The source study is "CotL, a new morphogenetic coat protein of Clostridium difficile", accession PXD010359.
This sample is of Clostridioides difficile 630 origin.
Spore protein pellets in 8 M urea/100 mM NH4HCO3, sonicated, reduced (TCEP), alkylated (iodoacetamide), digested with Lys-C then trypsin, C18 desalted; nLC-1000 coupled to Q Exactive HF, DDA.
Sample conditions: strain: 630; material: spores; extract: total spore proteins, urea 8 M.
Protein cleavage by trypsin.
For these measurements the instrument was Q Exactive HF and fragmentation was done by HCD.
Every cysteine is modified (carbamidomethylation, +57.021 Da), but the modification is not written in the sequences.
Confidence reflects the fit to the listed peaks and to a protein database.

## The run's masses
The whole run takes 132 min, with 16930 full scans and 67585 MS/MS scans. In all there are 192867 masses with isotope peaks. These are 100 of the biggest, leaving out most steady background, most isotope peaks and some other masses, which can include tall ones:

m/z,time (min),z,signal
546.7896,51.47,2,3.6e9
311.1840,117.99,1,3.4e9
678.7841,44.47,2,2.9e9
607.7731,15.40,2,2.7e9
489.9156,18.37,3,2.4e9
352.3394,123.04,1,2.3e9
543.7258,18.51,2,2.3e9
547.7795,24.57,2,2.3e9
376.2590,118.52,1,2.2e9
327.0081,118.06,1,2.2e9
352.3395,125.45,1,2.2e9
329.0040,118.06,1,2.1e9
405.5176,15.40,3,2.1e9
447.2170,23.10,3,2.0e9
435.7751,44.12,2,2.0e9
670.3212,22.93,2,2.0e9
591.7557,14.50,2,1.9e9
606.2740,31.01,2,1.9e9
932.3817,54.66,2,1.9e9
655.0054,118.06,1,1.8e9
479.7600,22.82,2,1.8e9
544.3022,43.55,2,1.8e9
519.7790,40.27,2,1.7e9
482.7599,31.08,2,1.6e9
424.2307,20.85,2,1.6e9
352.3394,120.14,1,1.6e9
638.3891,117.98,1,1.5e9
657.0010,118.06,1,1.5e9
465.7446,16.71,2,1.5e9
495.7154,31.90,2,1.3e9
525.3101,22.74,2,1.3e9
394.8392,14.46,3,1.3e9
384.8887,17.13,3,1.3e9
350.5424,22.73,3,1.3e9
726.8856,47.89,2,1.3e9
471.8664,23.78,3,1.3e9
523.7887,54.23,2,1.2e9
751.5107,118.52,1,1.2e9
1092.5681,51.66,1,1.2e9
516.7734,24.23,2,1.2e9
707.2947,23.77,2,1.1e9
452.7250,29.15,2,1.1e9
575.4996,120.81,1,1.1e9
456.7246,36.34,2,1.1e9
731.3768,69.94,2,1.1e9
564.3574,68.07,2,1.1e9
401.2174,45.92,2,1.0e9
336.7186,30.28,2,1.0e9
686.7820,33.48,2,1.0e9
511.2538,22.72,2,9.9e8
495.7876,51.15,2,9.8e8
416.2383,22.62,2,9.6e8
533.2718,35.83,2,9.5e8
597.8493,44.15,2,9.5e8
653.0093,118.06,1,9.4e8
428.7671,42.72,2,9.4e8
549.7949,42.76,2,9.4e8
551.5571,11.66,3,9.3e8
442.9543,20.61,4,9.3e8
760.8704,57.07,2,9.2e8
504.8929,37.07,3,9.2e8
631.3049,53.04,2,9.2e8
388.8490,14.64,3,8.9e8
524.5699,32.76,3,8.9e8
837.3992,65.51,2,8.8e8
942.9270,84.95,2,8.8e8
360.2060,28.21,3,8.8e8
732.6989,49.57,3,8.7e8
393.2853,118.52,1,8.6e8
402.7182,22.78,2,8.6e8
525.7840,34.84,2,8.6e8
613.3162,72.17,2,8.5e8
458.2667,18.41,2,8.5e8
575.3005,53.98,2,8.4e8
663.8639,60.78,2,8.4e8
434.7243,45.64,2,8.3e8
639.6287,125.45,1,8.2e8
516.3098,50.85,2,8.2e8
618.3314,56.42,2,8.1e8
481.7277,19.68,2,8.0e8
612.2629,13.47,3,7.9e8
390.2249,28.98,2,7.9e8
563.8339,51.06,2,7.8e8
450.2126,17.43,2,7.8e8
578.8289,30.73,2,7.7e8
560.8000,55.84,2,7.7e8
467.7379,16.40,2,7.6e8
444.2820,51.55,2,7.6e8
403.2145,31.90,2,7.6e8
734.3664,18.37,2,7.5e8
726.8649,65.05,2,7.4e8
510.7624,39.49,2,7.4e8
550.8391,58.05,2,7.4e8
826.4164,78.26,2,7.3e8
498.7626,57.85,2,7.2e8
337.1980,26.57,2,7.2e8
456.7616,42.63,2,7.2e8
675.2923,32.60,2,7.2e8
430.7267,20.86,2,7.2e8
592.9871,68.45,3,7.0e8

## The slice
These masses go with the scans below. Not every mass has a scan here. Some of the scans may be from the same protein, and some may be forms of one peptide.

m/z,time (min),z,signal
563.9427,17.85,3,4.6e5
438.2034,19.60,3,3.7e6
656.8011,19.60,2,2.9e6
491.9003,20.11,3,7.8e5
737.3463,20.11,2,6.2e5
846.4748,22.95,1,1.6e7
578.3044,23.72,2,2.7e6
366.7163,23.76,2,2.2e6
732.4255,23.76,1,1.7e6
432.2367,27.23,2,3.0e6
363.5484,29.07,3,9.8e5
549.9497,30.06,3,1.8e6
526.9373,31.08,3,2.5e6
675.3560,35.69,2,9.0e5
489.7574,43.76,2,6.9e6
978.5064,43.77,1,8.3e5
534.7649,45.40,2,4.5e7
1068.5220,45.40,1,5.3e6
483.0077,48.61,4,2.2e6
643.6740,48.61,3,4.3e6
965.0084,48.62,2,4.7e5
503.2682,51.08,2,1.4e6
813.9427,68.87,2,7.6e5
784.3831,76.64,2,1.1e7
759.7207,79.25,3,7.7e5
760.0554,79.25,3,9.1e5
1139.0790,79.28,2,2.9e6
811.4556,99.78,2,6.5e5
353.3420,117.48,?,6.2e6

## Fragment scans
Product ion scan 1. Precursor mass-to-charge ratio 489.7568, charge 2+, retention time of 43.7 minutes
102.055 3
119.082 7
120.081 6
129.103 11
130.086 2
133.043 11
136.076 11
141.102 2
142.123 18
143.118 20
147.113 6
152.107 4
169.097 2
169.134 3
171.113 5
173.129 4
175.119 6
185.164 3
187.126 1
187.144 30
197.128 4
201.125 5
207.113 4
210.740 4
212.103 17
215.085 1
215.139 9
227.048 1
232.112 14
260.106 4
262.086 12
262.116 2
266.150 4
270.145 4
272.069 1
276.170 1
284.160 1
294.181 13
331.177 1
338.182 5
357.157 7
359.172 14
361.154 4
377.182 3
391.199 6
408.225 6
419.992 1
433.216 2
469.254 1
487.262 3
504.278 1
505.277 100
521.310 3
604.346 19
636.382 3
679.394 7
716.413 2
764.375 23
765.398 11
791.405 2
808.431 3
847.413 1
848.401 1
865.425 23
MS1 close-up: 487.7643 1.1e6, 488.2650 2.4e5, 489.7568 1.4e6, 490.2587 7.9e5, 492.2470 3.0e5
Call: ITCVPNFK
Assignment confidence: very high, 99%
From: NAD(P)-binding oxidoreductase (CD630_28550, Q183U0)
Marked peaks: Imm-F at 120.081; y1-18 at 129.103; y1-17 at 130.086; Imm-C(cam) at 133.043; y1 at 147.113; a2 at 187.144; b2-18 at 197.128; internal PN at 212.103; b2 at 215.139; internal CV-28 at 232.112; internal CV at 260.106; internal TC at 262.086; y2-18 at 276.170; y2 at 294.181; b3-18 at 357.157; internal PNF at 359.172; internal TCV at 361.154; y3-17 at 391.199; y3 at 408.225; y7(2+) at 433.216; y4 at 505.277; y5 at 604.346; y6 at 764.375; y7-18 at 847.413; y7-17 at 848.401; y7 at 865.425

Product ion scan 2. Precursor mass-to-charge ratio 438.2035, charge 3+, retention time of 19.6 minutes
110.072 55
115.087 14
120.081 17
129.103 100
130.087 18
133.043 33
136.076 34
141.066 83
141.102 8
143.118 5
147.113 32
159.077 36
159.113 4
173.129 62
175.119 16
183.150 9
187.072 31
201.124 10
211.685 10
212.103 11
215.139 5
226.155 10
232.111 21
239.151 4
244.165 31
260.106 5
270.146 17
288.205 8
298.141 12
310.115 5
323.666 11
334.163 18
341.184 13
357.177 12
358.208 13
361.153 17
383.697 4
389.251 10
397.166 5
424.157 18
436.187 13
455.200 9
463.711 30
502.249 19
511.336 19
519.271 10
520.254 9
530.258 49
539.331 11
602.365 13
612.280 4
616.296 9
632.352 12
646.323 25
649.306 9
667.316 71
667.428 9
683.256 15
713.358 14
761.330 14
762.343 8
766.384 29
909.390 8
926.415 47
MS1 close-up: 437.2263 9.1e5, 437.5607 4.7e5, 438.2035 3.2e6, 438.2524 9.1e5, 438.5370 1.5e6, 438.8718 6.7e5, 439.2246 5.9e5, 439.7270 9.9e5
Call: ADSICVHGDNPK
Assignment confidence: very high, 99%
From: 5-oxoprolinase subunit A (pxpA, Q18BQ3)
Marked peaks: Imm-H at 110.072; y1-18 at 129.103; y1-17 at 130.087; Imm-C(cam) at 133.043; y1 at 147.113; a2 at 159.077; internal SI-28 at 173.129; b2 at 187.072; internal SI at 201.124; internal NP at 212.103; y2-18 at 226.155; internal CV-28 at 232.111; y2 at 244.165; internal CV at 260.106; internal HGD at 310.115; y6(2+) at 334.163; y3-17 at 341.184; y3 at 358.208; internal SIC at 361.153; y7(2+) at 383.697; internal CVH at 397.166; internal HGDN at 424.157; y8-17(2+) at 455.200; y8(2+) at 463.711; y9(2+) at 520.254; y5 at 530.258; y11-18(2+) at 612.280; y6-18 at 649.306; y6 at 667.316; y7 at 766.384; y8-17 at 909.390; y8 at 926.415
Probably mixed in: VRPSVKPICEK, 3+, precursor 438.25. Ions: y3 at 436.187; b5 at 539.331; y5 at 646.323; b6 at 667.428

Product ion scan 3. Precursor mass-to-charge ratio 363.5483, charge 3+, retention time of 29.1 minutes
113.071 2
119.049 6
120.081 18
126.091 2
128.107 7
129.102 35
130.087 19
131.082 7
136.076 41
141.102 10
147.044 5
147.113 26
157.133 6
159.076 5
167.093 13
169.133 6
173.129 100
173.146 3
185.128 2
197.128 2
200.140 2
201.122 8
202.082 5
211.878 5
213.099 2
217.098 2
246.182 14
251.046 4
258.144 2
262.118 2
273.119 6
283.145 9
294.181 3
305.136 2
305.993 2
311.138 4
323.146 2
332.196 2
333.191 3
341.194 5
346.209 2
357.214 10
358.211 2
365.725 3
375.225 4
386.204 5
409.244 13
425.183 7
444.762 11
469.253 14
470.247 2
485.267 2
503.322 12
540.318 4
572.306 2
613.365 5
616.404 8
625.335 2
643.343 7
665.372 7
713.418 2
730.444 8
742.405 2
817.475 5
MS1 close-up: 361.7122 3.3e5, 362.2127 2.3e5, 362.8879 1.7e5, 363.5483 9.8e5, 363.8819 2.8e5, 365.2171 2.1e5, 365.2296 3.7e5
Call: SLASNLKEVK
Assignment confidence: very high, 99%
From: NAD(P)-binding oxidoreductase (CD630_28550, Q183U0)
Marked peaks: y1-18 at 129.102; y1-17 at 130.087; internal AS-28 at 131.082; y1 at 147.113; internal LA-28 at 157.133; internal AS at 159.076; a2 at 173.129; internal LA at 185.128; b2 at 201.122; internal SN at 202.082; y2 at 246.182; internal KE at 258.144; internal ASN at 273.119; y3-18 at 357.214; y6(2+) at 365.725; y3 at 375.225; internal LASN at 386.204; y7(2+) at 409.244; y8(2+) at 444.762; y4 at 503.322; y5 at 616.404; y6-17 at 713.418; y6 at 730.444; y7 at 817.475

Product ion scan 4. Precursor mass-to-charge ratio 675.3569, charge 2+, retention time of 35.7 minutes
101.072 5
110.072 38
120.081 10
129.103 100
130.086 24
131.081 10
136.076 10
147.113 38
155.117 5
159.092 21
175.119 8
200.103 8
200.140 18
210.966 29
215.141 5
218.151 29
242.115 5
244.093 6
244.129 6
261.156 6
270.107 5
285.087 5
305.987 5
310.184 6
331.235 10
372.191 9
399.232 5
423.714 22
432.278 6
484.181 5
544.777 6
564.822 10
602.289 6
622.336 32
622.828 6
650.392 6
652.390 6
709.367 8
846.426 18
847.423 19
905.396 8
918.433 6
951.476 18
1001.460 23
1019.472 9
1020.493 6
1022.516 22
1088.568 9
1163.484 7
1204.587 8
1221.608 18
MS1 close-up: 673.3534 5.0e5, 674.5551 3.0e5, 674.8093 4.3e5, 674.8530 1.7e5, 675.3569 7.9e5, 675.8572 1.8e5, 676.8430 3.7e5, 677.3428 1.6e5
Call: KAQAGEDFATLAK
Assignment confidence: very high, 99%
From: peptidylprolyl isomerase (prsA, Q185D5)
Marked peaks: Imm-Q at 101.072; Imm-F at 120.081; y1-18 at 129.103; y1-17 at 130.086; y1 at 147.113; b2 at 200.140; y2 at 218.151; b3-18 at 310.184; y3 at 331.235; b4 at 399.232; y4 at 432.278; y6 at 650.392; b9 at 918.433; y9 at 951.476; b10-18 at 1001.460; b10 at 1019.472; y10 at 1022.516; y12-17 at 1204.587; y12 at 1221.608

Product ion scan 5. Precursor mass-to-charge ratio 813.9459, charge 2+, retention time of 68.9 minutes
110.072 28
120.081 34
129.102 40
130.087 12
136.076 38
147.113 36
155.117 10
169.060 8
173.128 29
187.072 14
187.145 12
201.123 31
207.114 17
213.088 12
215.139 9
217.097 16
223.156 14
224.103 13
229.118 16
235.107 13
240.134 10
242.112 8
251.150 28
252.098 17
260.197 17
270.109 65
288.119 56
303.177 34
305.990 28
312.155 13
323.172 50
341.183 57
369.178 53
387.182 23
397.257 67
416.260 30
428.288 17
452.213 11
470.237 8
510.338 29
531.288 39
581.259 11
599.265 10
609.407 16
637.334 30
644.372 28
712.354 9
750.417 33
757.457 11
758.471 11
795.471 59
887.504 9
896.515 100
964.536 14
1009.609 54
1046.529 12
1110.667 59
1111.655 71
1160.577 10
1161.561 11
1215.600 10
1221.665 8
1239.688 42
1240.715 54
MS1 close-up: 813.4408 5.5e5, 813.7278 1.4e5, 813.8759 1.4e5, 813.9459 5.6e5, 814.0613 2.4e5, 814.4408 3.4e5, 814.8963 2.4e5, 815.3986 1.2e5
Call: EGTVETLTGEVIHIK picked at isotope +1
Assignment confidence: very high, 99%
From: 5-oxoprolinase subunit A (pxpA, Q18BQ3)
Marked peaks: Imm-H at 110.072; y1-18 at 129.102; y1-17 at 130.087; y1 at 147.113; b2-18 at 169.060; internal TV-28 at 173.128; b2 at 187.072; internal TL-28 at 187.145; internal TV at 201.123; internal TL at 215.139; internal IH-28 at 223.156; internal VE at 229.118; internal IH at 251.150; y2 at 260.197; b3-18 at 270.109; b3 at 288.119; b4-18 at 369.178; b4 at 387.182; y3 at 397.257; y4 at 510.338; b6-18 at 599.265; y5 at 609.407; b7-18 at 712.354; y7 at 795.471; y8 at 896.515; y9 at 1009.609; y10 at 1110.667; y11-18 at 1221.665; y11 at 1239.688

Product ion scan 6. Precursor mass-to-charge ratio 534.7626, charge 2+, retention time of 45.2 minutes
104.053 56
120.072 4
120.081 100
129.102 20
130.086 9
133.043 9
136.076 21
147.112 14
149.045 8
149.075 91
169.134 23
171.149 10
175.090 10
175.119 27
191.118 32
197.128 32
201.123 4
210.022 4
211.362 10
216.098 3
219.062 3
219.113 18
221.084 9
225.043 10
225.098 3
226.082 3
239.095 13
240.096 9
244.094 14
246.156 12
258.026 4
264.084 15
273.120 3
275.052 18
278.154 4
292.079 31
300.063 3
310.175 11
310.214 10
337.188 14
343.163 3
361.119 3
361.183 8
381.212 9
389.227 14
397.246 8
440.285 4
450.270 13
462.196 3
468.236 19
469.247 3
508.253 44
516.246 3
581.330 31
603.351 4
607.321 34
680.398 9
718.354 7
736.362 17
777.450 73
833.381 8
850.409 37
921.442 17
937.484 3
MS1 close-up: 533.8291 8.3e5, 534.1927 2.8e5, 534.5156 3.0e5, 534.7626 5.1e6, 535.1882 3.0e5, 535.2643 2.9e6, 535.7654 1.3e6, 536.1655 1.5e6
Call: FANEVFADR
Assignment confidence: high, 90%
From: 5-oxoprolinase subunit A (pxpA, Q18BQ3)
Marked peaks: Imm-F at 120.081; y1 at 175.119; a2 at 191.118; b2 at 219.113; y2-17 at 273.120; internal NEV at 343.163; y3 at 361.183; b4 at 462.196; y4 at 508.253; y5 at 607.321; y6-18 at 718.354; y6 at 736.362; y7-17 at 833.381; y7 at 850.409; y8 at 921.442
Probably mixed in: MCPVISAYK, 2+, precursor 534.76. Ions: y1 at 147.112; b2 at 292.079; y2 at 310.175; y3 at 381.212; y5 at 581.330; y6 at 680.398; y7 at 777.450; y8 at 937.484

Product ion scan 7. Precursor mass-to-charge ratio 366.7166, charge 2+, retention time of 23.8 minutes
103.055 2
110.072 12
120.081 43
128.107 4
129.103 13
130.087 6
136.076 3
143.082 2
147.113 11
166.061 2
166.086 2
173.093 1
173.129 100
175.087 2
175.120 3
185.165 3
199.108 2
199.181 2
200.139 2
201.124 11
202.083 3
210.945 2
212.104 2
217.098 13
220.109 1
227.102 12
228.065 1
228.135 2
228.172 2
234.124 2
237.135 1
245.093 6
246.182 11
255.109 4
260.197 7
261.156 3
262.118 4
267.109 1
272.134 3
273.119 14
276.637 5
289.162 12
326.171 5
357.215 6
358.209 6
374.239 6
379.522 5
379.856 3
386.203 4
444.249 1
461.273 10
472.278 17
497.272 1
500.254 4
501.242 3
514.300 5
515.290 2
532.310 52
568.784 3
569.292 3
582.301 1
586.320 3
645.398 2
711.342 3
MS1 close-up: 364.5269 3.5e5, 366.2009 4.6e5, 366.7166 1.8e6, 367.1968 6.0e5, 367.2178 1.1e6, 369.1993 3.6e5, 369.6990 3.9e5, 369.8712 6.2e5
Against scan 3, this peptide measures about 356.20 Da lighter. Recurring here: that scan's b2 and y1. Moved by the same mass: scan 3's y5 to 260.197 (y2 here), y6 to 374.239 (y3 here), y7 to 461.273 (y4 here).
Call: SLASNLK
Assignment confidence: very high, 99%
From: NAD(P)-binding oxidoreductase (CD630_28550, Q183U0)
Marked peaks: y1-18 at 129.103; y1-17 at 130.087; y1 at 147.113; a2 at 173.129; internal NL-28 at 200.139; b2 at 201.124; internal SN at 202.083; internal NL at 228.135; internal ASN-18 at 255.109; y2 at 260.197; internal ASN at 273.119; y3-17 at 357.215; y3 at 374.239; internal LASN at 386.203; y4-17 at 444.249; y4 at 461.273; y5-18 at 514.300; y5 at 532.310; b6-17 at 569.292; b6 at 586.320; y6 at 645.398

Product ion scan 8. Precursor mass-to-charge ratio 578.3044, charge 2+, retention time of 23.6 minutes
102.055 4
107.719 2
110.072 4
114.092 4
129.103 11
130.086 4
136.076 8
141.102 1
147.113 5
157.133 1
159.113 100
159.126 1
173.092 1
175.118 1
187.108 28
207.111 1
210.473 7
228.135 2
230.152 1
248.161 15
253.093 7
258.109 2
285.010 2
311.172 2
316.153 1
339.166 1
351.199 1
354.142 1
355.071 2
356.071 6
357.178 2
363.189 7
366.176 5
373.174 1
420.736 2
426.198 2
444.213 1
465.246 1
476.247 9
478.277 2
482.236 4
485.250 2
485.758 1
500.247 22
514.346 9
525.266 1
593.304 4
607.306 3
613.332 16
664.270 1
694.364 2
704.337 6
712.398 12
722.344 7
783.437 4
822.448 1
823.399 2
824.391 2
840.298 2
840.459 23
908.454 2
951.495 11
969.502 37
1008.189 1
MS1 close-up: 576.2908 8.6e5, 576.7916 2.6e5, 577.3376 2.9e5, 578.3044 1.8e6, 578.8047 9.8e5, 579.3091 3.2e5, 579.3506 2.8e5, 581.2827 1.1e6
Call: SVEGAVIHDTK
Assignment confidence: very high, 99%
From: 5-oxoprolinase subunit A (pxpA, Q18BQ3)
Marked peaks: Imm-E at 102.055; Imm-H at 110.072; y1-18 at 129.103; y1-17 at 130.086; y1 at 147.113; a2 at 159.113; b2 at 187.108; internal GAV at 228.135; y2-18 at 230.152; y2 at 248.161; internal HD at 253.093; internal EGA at 258.109; b3 at 316.153; internal HDT at 354.142; internal VEGA at 357.178; y3 at 363.189; internal IHD at 366.176; b4 at 373.174; y8(2+) at 420.736; b5-18 at 426.198; b5 at 444.213; internal VIHD at 465.246; y9-18(2+) at 476.247; y4-18 at 482.236; y9(2+) at 485.250; y4 at 500.247; b6-18 at 525.266; y5 at 613.332; y6 at 712.398; y7 at 783.437; y8-18 at 822.448; y8 at 840.459; b9 at 908.454; y9-18 at 951.495; y9 at 969.502

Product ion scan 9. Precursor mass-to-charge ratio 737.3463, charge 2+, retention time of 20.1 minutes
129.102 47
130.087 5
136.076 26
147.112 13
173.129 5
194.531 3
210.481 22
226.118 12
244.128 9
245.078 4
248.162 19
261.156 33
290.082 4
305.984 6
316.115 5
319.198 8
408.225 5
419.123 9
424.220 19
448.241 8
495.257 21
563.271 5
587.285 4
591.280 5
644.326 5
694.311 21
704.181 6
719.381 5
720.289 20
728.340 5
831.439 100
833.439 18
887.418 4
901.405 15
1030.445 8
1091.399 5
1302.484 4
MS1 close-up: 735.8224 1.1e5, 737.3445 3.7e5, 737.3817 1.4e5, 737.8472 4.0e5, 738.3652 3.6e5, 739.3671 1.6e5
Call: VTDKEAENYYNK
Assignment confidence: very high, 99%
From: peptidylprolyl isomerase (prsA, Q185D5)
Marked peaks: y1-18 at 129.102; y1-17 at 130.087; Imm-Y at 136.076; y1 at 147.112; a2 at 173.129; y2-17 at 244.128; y2 at 261.156; y3 at 424.220; y4 at 587.285; b6 at 644.326; precursor-18(2+) at 728.340; b8 at 887.418; y7 at 901.405; y8 at 1030.445

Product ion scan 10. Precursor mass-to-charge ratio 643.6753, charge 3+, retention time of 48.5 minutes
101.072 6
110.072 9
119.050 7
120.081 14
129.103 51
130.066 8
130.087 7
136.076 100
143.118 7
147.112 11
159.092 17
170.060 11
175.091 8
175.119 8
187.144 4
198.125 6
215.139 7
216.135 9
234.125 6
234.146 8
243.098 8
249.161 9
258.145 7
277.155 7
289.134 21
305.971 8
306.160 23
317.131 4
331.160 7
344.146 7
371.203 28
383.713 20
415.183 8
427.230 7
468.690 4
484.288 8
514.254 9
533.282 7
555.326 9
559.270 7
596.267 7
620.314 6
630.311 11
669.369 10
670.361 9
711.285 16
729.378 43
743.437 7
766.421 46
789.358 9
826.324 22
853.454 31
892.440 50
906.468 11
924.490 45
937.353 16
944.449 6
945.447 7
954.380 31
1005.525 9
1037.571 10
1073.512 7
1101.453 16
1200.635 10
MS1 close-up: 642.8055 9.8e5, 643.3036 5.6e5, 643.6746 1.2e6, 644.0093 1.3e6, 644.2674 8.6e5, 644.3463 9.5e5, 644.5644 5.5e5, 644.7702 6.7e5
Call: SKDIDAVYIASPNALHSK
Assignment confidence: very high, 99%
From: NAD(P)-binding oxidoreductase (CD630_28550, Q183U0)
Marked peaks: Imm-H at 110.072; y1-18 at 129.103; y1-17 at 130.087; Imm-Y at 136.076; y1 at 147.112; b2-18 at 198.125; b2 at 216.135; y2 at 234.146; internal YI-28 at 249.161; internal YI at 277.155; b3 at 331.160; internal DID at 344.146; y3 at 371.203; y7(2+) at 383.713; internal DIDA at 415.183; y8(2+) at 427.230; y4 at 484.288; internal PNALH at 533.282; y5 at 555.326; b5 at 559.270; internal PNALHS at 620.314; b6 at 630.311; y6 at 669.369; b7 at 729.378; y7 at 766.421; y8 at 853.454; b8 at 892.440; y9 at 924.490; b9 at 1005.525; y10 at 1037.571; y11 at 1200.635

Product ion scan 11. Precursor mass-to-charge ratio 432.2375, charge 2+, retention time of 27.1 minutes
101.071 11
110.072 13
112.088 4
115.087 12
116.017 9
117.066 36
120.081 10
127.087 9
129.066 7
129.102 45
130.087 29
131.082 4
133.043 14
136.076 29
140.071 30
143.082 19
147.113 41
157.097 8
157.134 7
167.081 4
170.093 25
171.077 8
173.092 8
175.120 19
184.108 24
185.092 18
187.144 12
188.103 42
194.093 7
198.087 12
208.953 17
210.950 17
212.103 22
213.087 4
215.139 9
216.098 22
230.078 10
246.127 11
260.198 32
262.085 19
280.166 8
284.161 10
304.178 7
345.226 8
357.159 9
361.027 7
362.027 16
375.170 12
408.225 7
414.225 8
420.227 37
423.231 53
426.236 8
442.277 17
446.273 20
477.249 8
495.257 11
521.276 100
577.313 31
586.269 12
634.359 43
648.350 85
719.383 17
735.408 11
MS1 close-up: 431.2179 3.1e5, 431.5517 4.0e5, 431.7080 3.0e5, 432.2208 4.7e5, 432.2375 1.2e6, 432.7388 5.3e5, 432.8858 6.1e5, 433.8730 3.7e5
Call: QTITCLK
Assignment confidence: very high, 99%
From: NAD(P)-binding oxidoreductase (CD630_28550, Q183U0)
Marked peaks: a1 at 101.071; y1-18 at 129.102; y1-17 at 130.087; Imm-C(cam) at 133.043; y1 at 147.113; b2-18 at 212.103; b2-17 at 213.087; y2 at 260.198; internal ITC-18 at 357.159; internal ITC at 375.170; y3 at 420.227; precursor-18(2+) at 423.231; b4-18 at 426.236; y4 at 521.276; b5-18 at 586.269; y5 at 634.359; y6 at 735.408

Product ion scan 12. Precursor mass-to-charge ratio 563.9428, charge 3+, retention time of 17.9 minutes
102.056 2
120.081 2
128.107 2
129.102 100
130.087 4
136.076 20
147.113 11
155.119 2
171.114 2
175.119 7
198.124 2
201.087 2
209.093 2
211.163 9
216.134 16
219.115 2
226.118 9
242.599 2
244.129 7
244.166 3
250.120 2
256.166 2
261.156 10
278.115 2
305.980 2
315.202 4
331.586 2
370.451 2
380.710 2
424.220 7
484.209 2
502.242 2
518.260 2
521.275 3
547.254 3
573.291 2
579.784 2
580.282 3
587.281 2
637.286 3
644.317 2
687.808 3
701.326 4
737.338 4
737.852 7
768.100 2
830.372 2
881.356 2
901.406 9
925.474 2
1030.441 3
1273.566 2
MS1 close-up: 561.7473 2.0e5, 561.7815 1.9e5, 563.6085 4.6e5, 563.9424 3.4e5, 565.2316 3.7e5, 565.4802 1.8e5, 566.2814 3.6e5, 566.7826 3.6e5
Call: SKVTDKEAENYYNK picked at isotope +1
Assignment confidence: very high, 99%
From: peptidylprolyl isomerase (prsA, Q185D5)
Marked peaks: Imm-E at 102.056; y1-18 at 129.102; y1-17 at 130.087; Imm-Y at 136.076; y1 at 147.113; b2-18 at 198.124; b2 at 216.134; y2-17 at 244.129; y2 at 261.156; b3 at 315.202; y3 at 424.220; y9(2+) at 579.784; y9(2+) M+1 at 580.282; y4 at 587.281; y10(2+) at 637.286; y11(2+) at 687.808; y5 at 701.326; y12(2+) at 737.338; y6 at 830.372; y7 at 901.406; y8 at 1030.441; y10 at 1273.566

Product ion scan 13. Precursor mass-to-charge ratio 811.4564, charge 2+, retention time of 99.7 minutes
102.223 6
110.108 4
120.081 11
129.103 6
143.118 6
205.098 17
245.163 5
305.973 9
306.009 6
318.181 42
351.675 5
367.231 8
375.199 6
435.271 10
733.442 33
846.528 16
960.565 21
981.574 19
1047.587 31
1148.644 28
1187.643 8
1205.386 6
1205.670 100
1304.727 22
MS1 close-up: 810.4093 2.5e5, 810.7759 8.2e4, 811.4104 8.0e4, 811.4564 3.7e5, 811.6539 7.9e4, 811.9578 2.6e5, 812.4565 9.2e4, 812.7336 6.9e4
Call: FGIVGTSNIANIFLR
Assignment confidence: very high, 99%
From: NAD(P)-binding oxidoreductase (CD630_28550, Q183U0)
Marked peaks: Imm-F at 120.081; b2 at 205.098; b3 at 318.181; y3 at 435.271; y6 at 733.442; y7 at 846.528; y8 at 960.565; y9 at 1047.587; y10 at 1148.644; b12 at 1187.643; y11 at 1205.670; y12 at 1304.727

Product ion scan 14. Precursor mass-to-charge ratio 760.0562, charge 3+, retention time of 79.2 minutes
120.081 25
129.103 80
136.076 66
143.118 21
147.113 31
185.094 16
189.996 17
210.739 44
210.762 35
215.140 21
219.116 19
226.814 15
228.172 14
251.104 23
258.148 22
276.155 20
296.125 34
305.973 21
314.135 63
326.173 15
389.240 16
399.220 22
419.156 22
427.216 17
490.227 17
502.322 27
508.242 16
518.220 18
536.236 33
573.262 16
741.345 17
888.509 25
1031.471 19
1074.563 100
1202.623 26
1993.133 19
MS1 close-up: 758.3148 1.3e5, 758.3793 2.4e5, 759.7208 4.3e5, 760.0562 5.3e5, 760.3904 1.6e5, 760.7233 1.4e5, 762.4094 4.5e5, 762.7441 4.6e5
Call: VADSYIPSEIQGEEGSIIIEK picked at isotope +1
Assignment confidence: high, 90%
From: NAD(P)-binding oxidoreductase (CD630_28550, Q183U0)
Marked peaks: y1-18 at 129.103; Imm-Y at 136.076; a2 at 143.118; y1 at 147.113; internal PS at 185.094; internal SY at 251.104; a3 at 258.148; y2 at 276.155; internal PSE-18 at 296.125; internal PSE at 314.135; y3 at 389.240; internal IPSE at 427.216; y4 at 502.322; a5 at 508.242; b5-18 at 518.220; b5 at 536.236; y8 at 888.509; y10 at 1074.563; y11 at 1202.623

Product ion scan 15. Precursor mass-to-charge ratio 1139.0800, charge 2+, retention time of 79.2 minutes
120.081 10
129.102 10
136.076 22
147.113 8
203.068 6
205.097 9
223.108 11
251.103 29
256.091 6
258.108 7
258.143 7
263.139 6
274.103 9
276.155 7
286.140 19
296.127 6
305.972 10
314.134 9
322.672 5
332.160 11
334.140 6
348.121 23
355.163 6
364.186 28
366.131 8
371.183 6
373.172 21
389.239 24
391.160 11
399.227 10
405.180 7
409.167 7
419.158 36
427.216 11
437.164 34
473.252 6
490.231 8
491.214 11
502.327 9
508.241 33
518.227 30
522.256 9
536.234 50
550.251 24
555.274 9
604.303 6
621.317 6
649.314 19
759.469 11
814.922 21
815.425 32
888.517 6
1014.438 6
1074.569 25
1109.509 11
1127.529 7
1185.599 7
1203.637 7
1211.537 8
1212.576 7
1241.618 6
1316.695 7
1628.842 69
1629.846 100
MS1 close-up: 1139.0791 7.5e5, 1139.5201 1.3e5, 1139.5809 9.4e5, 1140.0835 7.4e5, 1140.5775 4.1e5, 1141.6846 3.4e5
Call: VADSYIPSEIQGEEGSIIIEK
Assignment confidence: very high, 99%
From: NAD(P)-binding oxidoreductase (CD630_28550, Q183U0)
Marked peaks: y1-18 at 129.102; Imm-Y at 136.076; y1 at 147.113; internal ADS-18 at 256.091; a3 at 258.143; internal ADS at 274.103; y2 at 276.155; b3 at 286.140; internal PSE at 314.134; internal DSY-18 at 348.121; b4-18 at 355.163; internal SYI at 364.186; internal DSY at 366.131; b4 at 373.172; y3 at 389.239; internal IPSE at 427.216; internal ADSY at 437.164; y4 at 502.327; a5 at 508.241; b5-18 at 518.227; b5 at 536.234; internal PSEIQ at 555.274; b6 at 649.314; y7 at 759.469; y15(2+) at 814.922; y15(2+) M+1 at 815.425; y8 at 888.517; y10 at 1074.569; y15 at 1628.842; y15 M+1 at 1629.846

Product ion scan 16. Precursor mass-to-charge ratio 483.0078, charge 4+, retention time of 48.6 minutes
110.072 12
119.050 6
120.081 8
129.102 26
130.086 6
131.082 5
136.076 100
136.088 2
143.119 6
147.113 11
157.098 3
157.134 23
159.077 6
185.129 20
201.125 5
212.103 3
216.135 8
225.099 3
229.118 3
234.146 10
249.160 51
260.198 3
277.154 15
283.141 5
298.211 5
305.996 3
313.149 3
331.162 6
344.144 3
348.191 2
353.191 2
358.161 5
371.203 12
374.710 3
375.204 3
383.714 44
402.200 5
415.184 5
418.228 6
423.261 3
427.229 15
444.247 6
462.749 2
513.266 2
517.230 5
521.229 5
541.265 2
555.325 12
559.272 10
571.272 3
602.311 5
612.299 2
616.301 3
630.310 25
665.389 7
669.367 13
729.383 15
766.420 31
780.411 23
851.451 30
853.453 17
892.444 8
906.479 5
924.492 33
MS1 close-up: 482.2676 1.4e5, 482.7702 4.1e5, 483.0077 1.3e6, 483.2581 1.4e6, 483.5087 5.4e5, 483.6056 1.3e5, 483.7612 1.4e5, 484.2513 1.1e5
Same neutral mass as scan 10, in a different charge state and at about the same time. Shared peaks include that scan's y3, y5, y6, y7, y7(2+), y8, y8(2+) and y9.
Call: SKDIDAVYIASPNALHSK
Assignment confidence: very high, 99%
From: NAD(P)-binding oxidoreductase (CD630_28550, Q183U0)
Marked peaks: Imm-H at 110.072; y1-18 at 129.102; y1-17 at 130.086; internal AS-28 at 131.082; Imm-Y at 136.076; y1 at 147.113; internal IA-28 at 157.134; internal AS at 159.077; internal IA at 185.129; internal DI-28 at 201.125; internal PN at 212.103; b2 at 216.135; internal HS at 225.099; internal DI at 229.118; y2 at 234.146; internal YI-28 at 249.160; internal YI at 277.154; internal PNA at 283.141; b3-18 at 313.149; b3 at 331.162; internal DID at 344.144; internal YIA at 348.191; y3-18 at 353.191; y3 at 371.203; y7-18(2+) at 374.710; y7-17(2+) at 375.204; y7(2+) at 383.714; internal DIDA at 415.184; y8-18(2+) at 418.228; y8(2+) at 427.229; b4 at 444.247; y9(2+) at 462.749; b5-18 at 541.265; y5 at 555.325; b5 at 559.272; a6 at 602.311; b6-18 at 612.299; b6 at 630.310; y6 at 669.367; b7 at 729.383; y7 at 766.420; y8 at 853.453; b8 at 892.444; y9-18 at 906.479; y9 at 924.492

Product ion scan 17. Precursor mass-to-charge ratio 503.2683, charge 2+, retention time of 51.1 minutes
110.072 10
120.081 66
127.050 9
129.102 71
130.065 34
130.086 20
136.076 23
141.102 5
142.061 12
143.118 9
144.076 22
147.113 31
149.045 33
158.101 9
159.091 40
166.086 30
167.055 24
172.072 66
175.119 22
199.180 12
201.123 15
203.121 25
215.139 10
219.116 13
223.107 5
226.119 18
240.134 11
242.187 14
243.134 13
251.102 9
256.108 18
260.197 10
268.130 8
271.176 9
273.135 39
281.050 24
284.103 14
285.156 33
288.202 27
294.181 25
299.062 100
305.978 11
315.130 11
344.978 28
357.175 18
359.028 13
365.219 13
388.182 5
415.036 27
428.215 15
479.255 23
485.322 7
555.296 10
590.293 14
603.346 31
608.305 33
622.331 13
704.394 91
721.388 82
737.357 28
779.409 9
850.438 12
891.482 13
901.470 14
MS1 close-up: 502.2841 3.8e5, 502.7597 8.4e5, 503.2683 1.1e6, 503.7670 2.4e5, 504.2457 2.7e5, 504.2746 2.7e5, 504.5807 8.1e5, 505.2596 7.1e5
Call: NGIIENAFK
Assignment confidence: high, 90%
From: NAD(P)-binding oxidoreductase (CD630_28550, Q183U0)
Marked peaks: Imm-F at 120.081; y1-18 at 129.102; y1-17 at 130.086; a2 at 144.076; y1 at 147.113; b2 at 172.072; y4(2+) at 240.134; b3-17 at 268.130; b3 at 285.156; y2 at 294.181; internal ENA at 315.130; internal IEN at 357.175; y3 at 365.219; internal IENA at 428.215; y5-18 at 590.293; y5 at 608.305; y6 at 721.388

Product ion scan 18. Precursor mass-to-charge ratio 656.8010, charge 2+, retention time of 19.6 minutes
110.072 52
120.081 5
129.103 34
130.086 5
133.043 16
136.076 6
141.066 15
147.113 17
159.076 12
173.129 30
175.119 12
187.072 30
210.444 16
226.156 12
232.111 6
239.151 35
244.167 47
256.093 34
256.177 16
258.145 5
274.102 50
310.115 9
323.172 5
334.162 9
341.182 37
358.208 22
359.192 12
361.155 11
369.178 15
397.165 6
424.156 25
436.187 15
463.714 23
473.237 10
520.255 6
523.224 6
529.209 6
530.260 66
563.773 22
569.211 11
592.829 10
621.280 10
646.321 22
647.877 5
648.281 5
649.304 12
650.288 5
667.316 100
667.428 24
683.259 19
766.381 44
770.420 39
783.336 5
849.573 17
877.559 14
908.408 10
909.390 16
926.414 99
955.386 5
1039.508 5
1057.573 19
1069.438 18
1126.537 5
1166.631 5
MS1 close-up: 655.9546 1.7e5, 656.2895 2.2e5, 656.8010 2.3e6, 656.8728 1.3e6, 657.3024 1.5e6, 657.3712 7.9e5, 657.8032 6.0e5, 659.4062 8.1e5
Same neutral mass as scan 2, in a different charge state and at about the same time. The peaks in common include that scan's y3, y5, y6, y6(2+), y7, y8, y8(2+) and y9(2+).
Call: ADSICVHGDNPK
Assignment confidence: very high, 99%
From: 5-oxoprolinase subunit A (pxpA, Q18BQ3)
Marked peaks: Imm-H at 110.072; y1-18 at 129.103; y1-17 at 130.086; Imm-C(cam) at 133.043; y1 at 147.113; a2 at 159.076; b2 at 187.072; y2-18 at 226.156; y2 at 244.167; b3-18 at 256.093; b3 at 274.102; internal HGD at 310.115; y6(2+) at 334.162; y3-17 at 341.182; y3 at 358.208; internal SIC at 361.155; b4-18 at 369.178; internal CVH at 397.165; internal HGDN at 424.156; y8(2+) at 463.714; y4 at 473.237; y9(2+) at 520.255; b5-18 at 529.209; y5 at 530.260; y10(2+) at 563.773; y11(2+) at 621.280; precursor-17(2+) at 648.281; y6-18 at 649.304; y6-17 at 650.288; y6 at 667.316; y7 at 766.381; b7 at 783.336; y8-18 at 908.408; y8-17 at 909.390; y8 at 926.414; b9 at 955.386; y9 at 1039.508; b10 at 1069.438; y10 at 1126.537
Probably mixed in: VRPSVKPICEK, 2+, precursor 656.87. Ions: b2 at 256.177; y3 at 436.187; y5 at 646.321; b6 at 667.428; b8 at 877.559; y9 at 1057.573; b10 at 1166.631

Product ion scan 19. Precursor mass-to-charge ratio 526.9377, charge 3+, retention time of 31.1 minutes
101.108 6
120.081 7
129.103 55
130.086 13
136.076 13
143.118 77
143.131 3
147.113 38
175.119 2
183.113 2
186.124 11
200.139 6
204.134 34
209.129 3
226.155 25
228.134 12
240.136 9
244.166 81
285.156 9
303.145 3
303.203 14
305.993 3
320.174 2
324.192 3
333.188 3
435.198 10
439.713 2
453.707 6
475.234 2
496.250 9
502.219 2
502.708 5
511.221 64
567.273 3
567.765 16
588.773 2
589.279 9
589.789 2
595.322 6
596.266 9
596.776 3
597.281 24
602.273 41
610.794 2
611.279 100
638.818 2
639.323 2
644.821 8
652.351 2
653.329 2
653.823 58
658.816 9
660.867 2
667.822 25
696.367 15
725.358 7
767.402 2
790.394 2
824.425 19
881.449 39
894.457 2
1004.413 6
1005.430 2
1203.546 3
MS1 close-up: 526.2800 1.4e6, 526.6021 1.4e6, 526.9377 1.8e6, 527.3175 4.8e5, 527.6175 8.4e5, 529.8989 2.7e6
Call: YRDGREEDISIPK picked at isotope +1
Assignment confidence: very high, 99%
From: NAD(P)-binding oxidoreductase (CD630_28550, Q183U0)
Marked peaks: Imm-K at 101.108; y1-18 at 129.103; y1-17 at 130.086; Imm-Y at 136.076; y1 at 147.113; y2-18 at 226.155; y2 at 244.166; b2-17 at 303.145; b2 at 320.174; b3 at 435.198; b7(2+) at 453.707; b8-18(2+) at 502.219; b8-17(2+) at 502.708; b8(2+) at 511.221; b9(2+) at 567.765; b10-18(2+) at 602.273; b10(2+) at 611.279; b11-18(2+) at 658.816; b11(2+) at 667.822; b8-17 at 1004.413; b10-18 at 1203.546

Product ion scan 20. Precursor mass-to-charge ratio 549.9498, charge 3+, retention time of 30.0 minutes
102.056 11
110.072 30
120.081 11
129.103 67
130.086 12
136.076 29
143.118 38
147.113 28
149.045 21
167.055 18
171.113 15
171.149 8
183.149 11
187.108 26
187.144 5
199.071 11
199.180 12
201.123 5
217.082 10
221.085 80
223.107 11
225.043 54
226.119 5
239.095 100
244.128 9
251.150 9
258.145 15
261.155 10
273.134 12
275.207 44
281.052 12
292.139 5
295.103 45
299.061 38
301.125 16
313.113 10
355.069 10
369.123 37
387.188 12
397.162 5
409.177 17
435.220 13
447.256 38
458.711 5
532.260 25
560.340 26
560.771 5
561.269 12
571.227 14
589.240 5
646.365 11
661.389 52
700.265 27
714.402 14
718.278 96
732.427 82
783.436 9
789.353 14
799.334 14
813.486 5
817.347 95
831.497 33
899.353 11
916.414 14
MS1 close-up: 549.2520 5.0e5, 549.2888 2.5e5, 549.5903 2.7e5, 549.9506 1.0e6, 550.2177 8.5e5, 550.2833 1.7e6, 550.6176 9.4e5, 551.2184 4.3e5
Call: HYNSSEVVATIGDKK
Assignment confidence: very high, 99%
From: peptidylprolyl isomerase (prsA, Q185D5)
Marked peaks: Imm-E at 102.056; Imm-H at 110.072; y1-18 at 129.103; y1-17 at 130.086; Imm-Y at 136.076; internal VA-28 at 143.118; y1 at 147.113; internal VA at 171.113; y3-17(2+) at 187.108; internal SE-18 at 199.071; internal SE at 217.082; internal DK at 244.128; a2 at 273.134; y2 at 275.207; b2 at 301.125; internal TIGD at 387.188; b3-18 at 397.162; b7(2+) at 409.177; y4 at 447.256; b8(2+) at 458.711; y5 at 560.340; b5-18 at 571.227; b5 at 589.240; y6 at 661.389; b6-18 at 700.265; b6 at 718.278; y7 at 732.427; a7 at 789.353; b7-18 at 799.334; y8-18 at 813.486; b7 at 817.347; y8 at 831.497; b8 at 916.414

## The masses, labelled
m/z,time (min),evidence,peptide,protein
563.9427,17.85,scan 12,SKVTDKEAENYYNK picked at isotope +1,prsA
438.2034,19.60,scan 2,ADSICVHGDNPK,pxpA
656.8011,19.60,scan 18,ADSICVHGDNPK,pxpA
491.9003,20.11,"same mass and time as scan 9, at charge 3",VTDKEAENYYNK,prsA
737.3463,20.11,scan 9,VTDKEAENYYNK,prsA
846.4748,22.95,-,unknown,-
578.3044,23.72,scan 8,SVEGAVIHDTK,pxpA
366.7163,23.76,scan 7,SLASNLK,NAD(P)-binding oxidoreductase (Q183U0)
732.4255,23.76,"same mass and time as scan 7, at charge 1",SLASNLK,NAD(P)-binding oxidoreductase (Q183U0)
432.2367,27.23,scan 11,QTITCLK,NAD(P)-binding oxidoreductase (Q183U0)
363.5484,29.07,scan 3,SLASNLKEVK,NAD(P)-binding oxidoreductase (Q183U0)
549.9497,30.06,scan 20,HYNSSEVVATIGDKK,prsA
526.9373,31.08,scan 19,YRDGREEDISIPK picked at isotope +1,NAD(P)-binding oxidoreductase (Q183U0)
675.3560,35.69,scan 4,KAQAGEDFATLAK,prsA
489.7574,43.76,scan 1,ITCVPNFK,NAD(P)-binding oxidoreductase (Q183U0)
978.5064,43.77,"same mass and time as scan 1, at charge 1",ITCVPNFK,NAD(P)-binding oxidoreductase (Q183U0)
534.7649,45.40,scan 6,FANEVFADR,pxpA
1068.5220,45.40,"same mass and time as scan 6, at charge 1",FANEVFADR,pxpA
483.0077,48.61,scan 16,SKDIDAVYIASPNALHSK,NAD(P)-binding oxidoreductase (Q183U0)
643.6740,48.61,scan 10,SKDIDAVYIASPNALHSK,NAD(P)-binding oxidoreductase (Q183U0)
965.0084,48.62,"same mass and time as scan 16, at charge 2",SKDIDAVYIASPNALHSK,NAD(P)-binding oxidoreductase (Q183U0)
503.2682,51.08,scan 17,NGIIENAFK,NAD(P)-binding oxidoreductase (Q183U0)
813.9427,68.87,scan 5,EGTVETLTGEVIHIK picked at isotope +1,pxpA
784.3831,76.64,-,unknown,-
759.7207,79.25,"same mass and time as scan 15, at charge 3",VADSYIPSEIQGEEGSIIIEK,NAD(P)-binding oxidoreductase (Q183U0)
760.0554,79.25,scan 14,VADSYIPSEIQGEEGSIIIEK picked at isotope +1,NAD(P)-binding oxidoreductase (Q183U0)
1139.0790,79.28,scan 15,VADSYIPSEIQGEEGSIIIEK,NAD(P)-binding oxidoreductase (Q183U0)
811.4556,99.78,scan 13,FGIVGTSNIANIFLR,NAD(P)-binding oxidoreductase (Q183U0)
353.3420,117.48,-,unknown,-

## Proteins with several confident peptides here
- Scans 1, 3, 7, 10, 11, 13, 14, 15, 16, 17 and 19: 9 peptides of NAD(P)-binding oxidoreductase (CD630_28550, Q183U0). These scans cover residues 7-21, 64-88, 98-107, 126-133, 164-172, 234-254 and 265-277 of its 339 residues.
- Scans 2, 5, 6, 8 and 18: 4 peptides of 5-oxoprolinase subunit A (pxpA, Q18BQ3). These scans cover residues 161-169, 181-191 and 203-229 of its 263 residues.
- Scans 4, 9, 12 and 20: 4 peptides of peptidylprolyl isomerase (prsA, Q185D5). These scans cover residues 84-98, 209-222 and 265-277 of its 380 residues.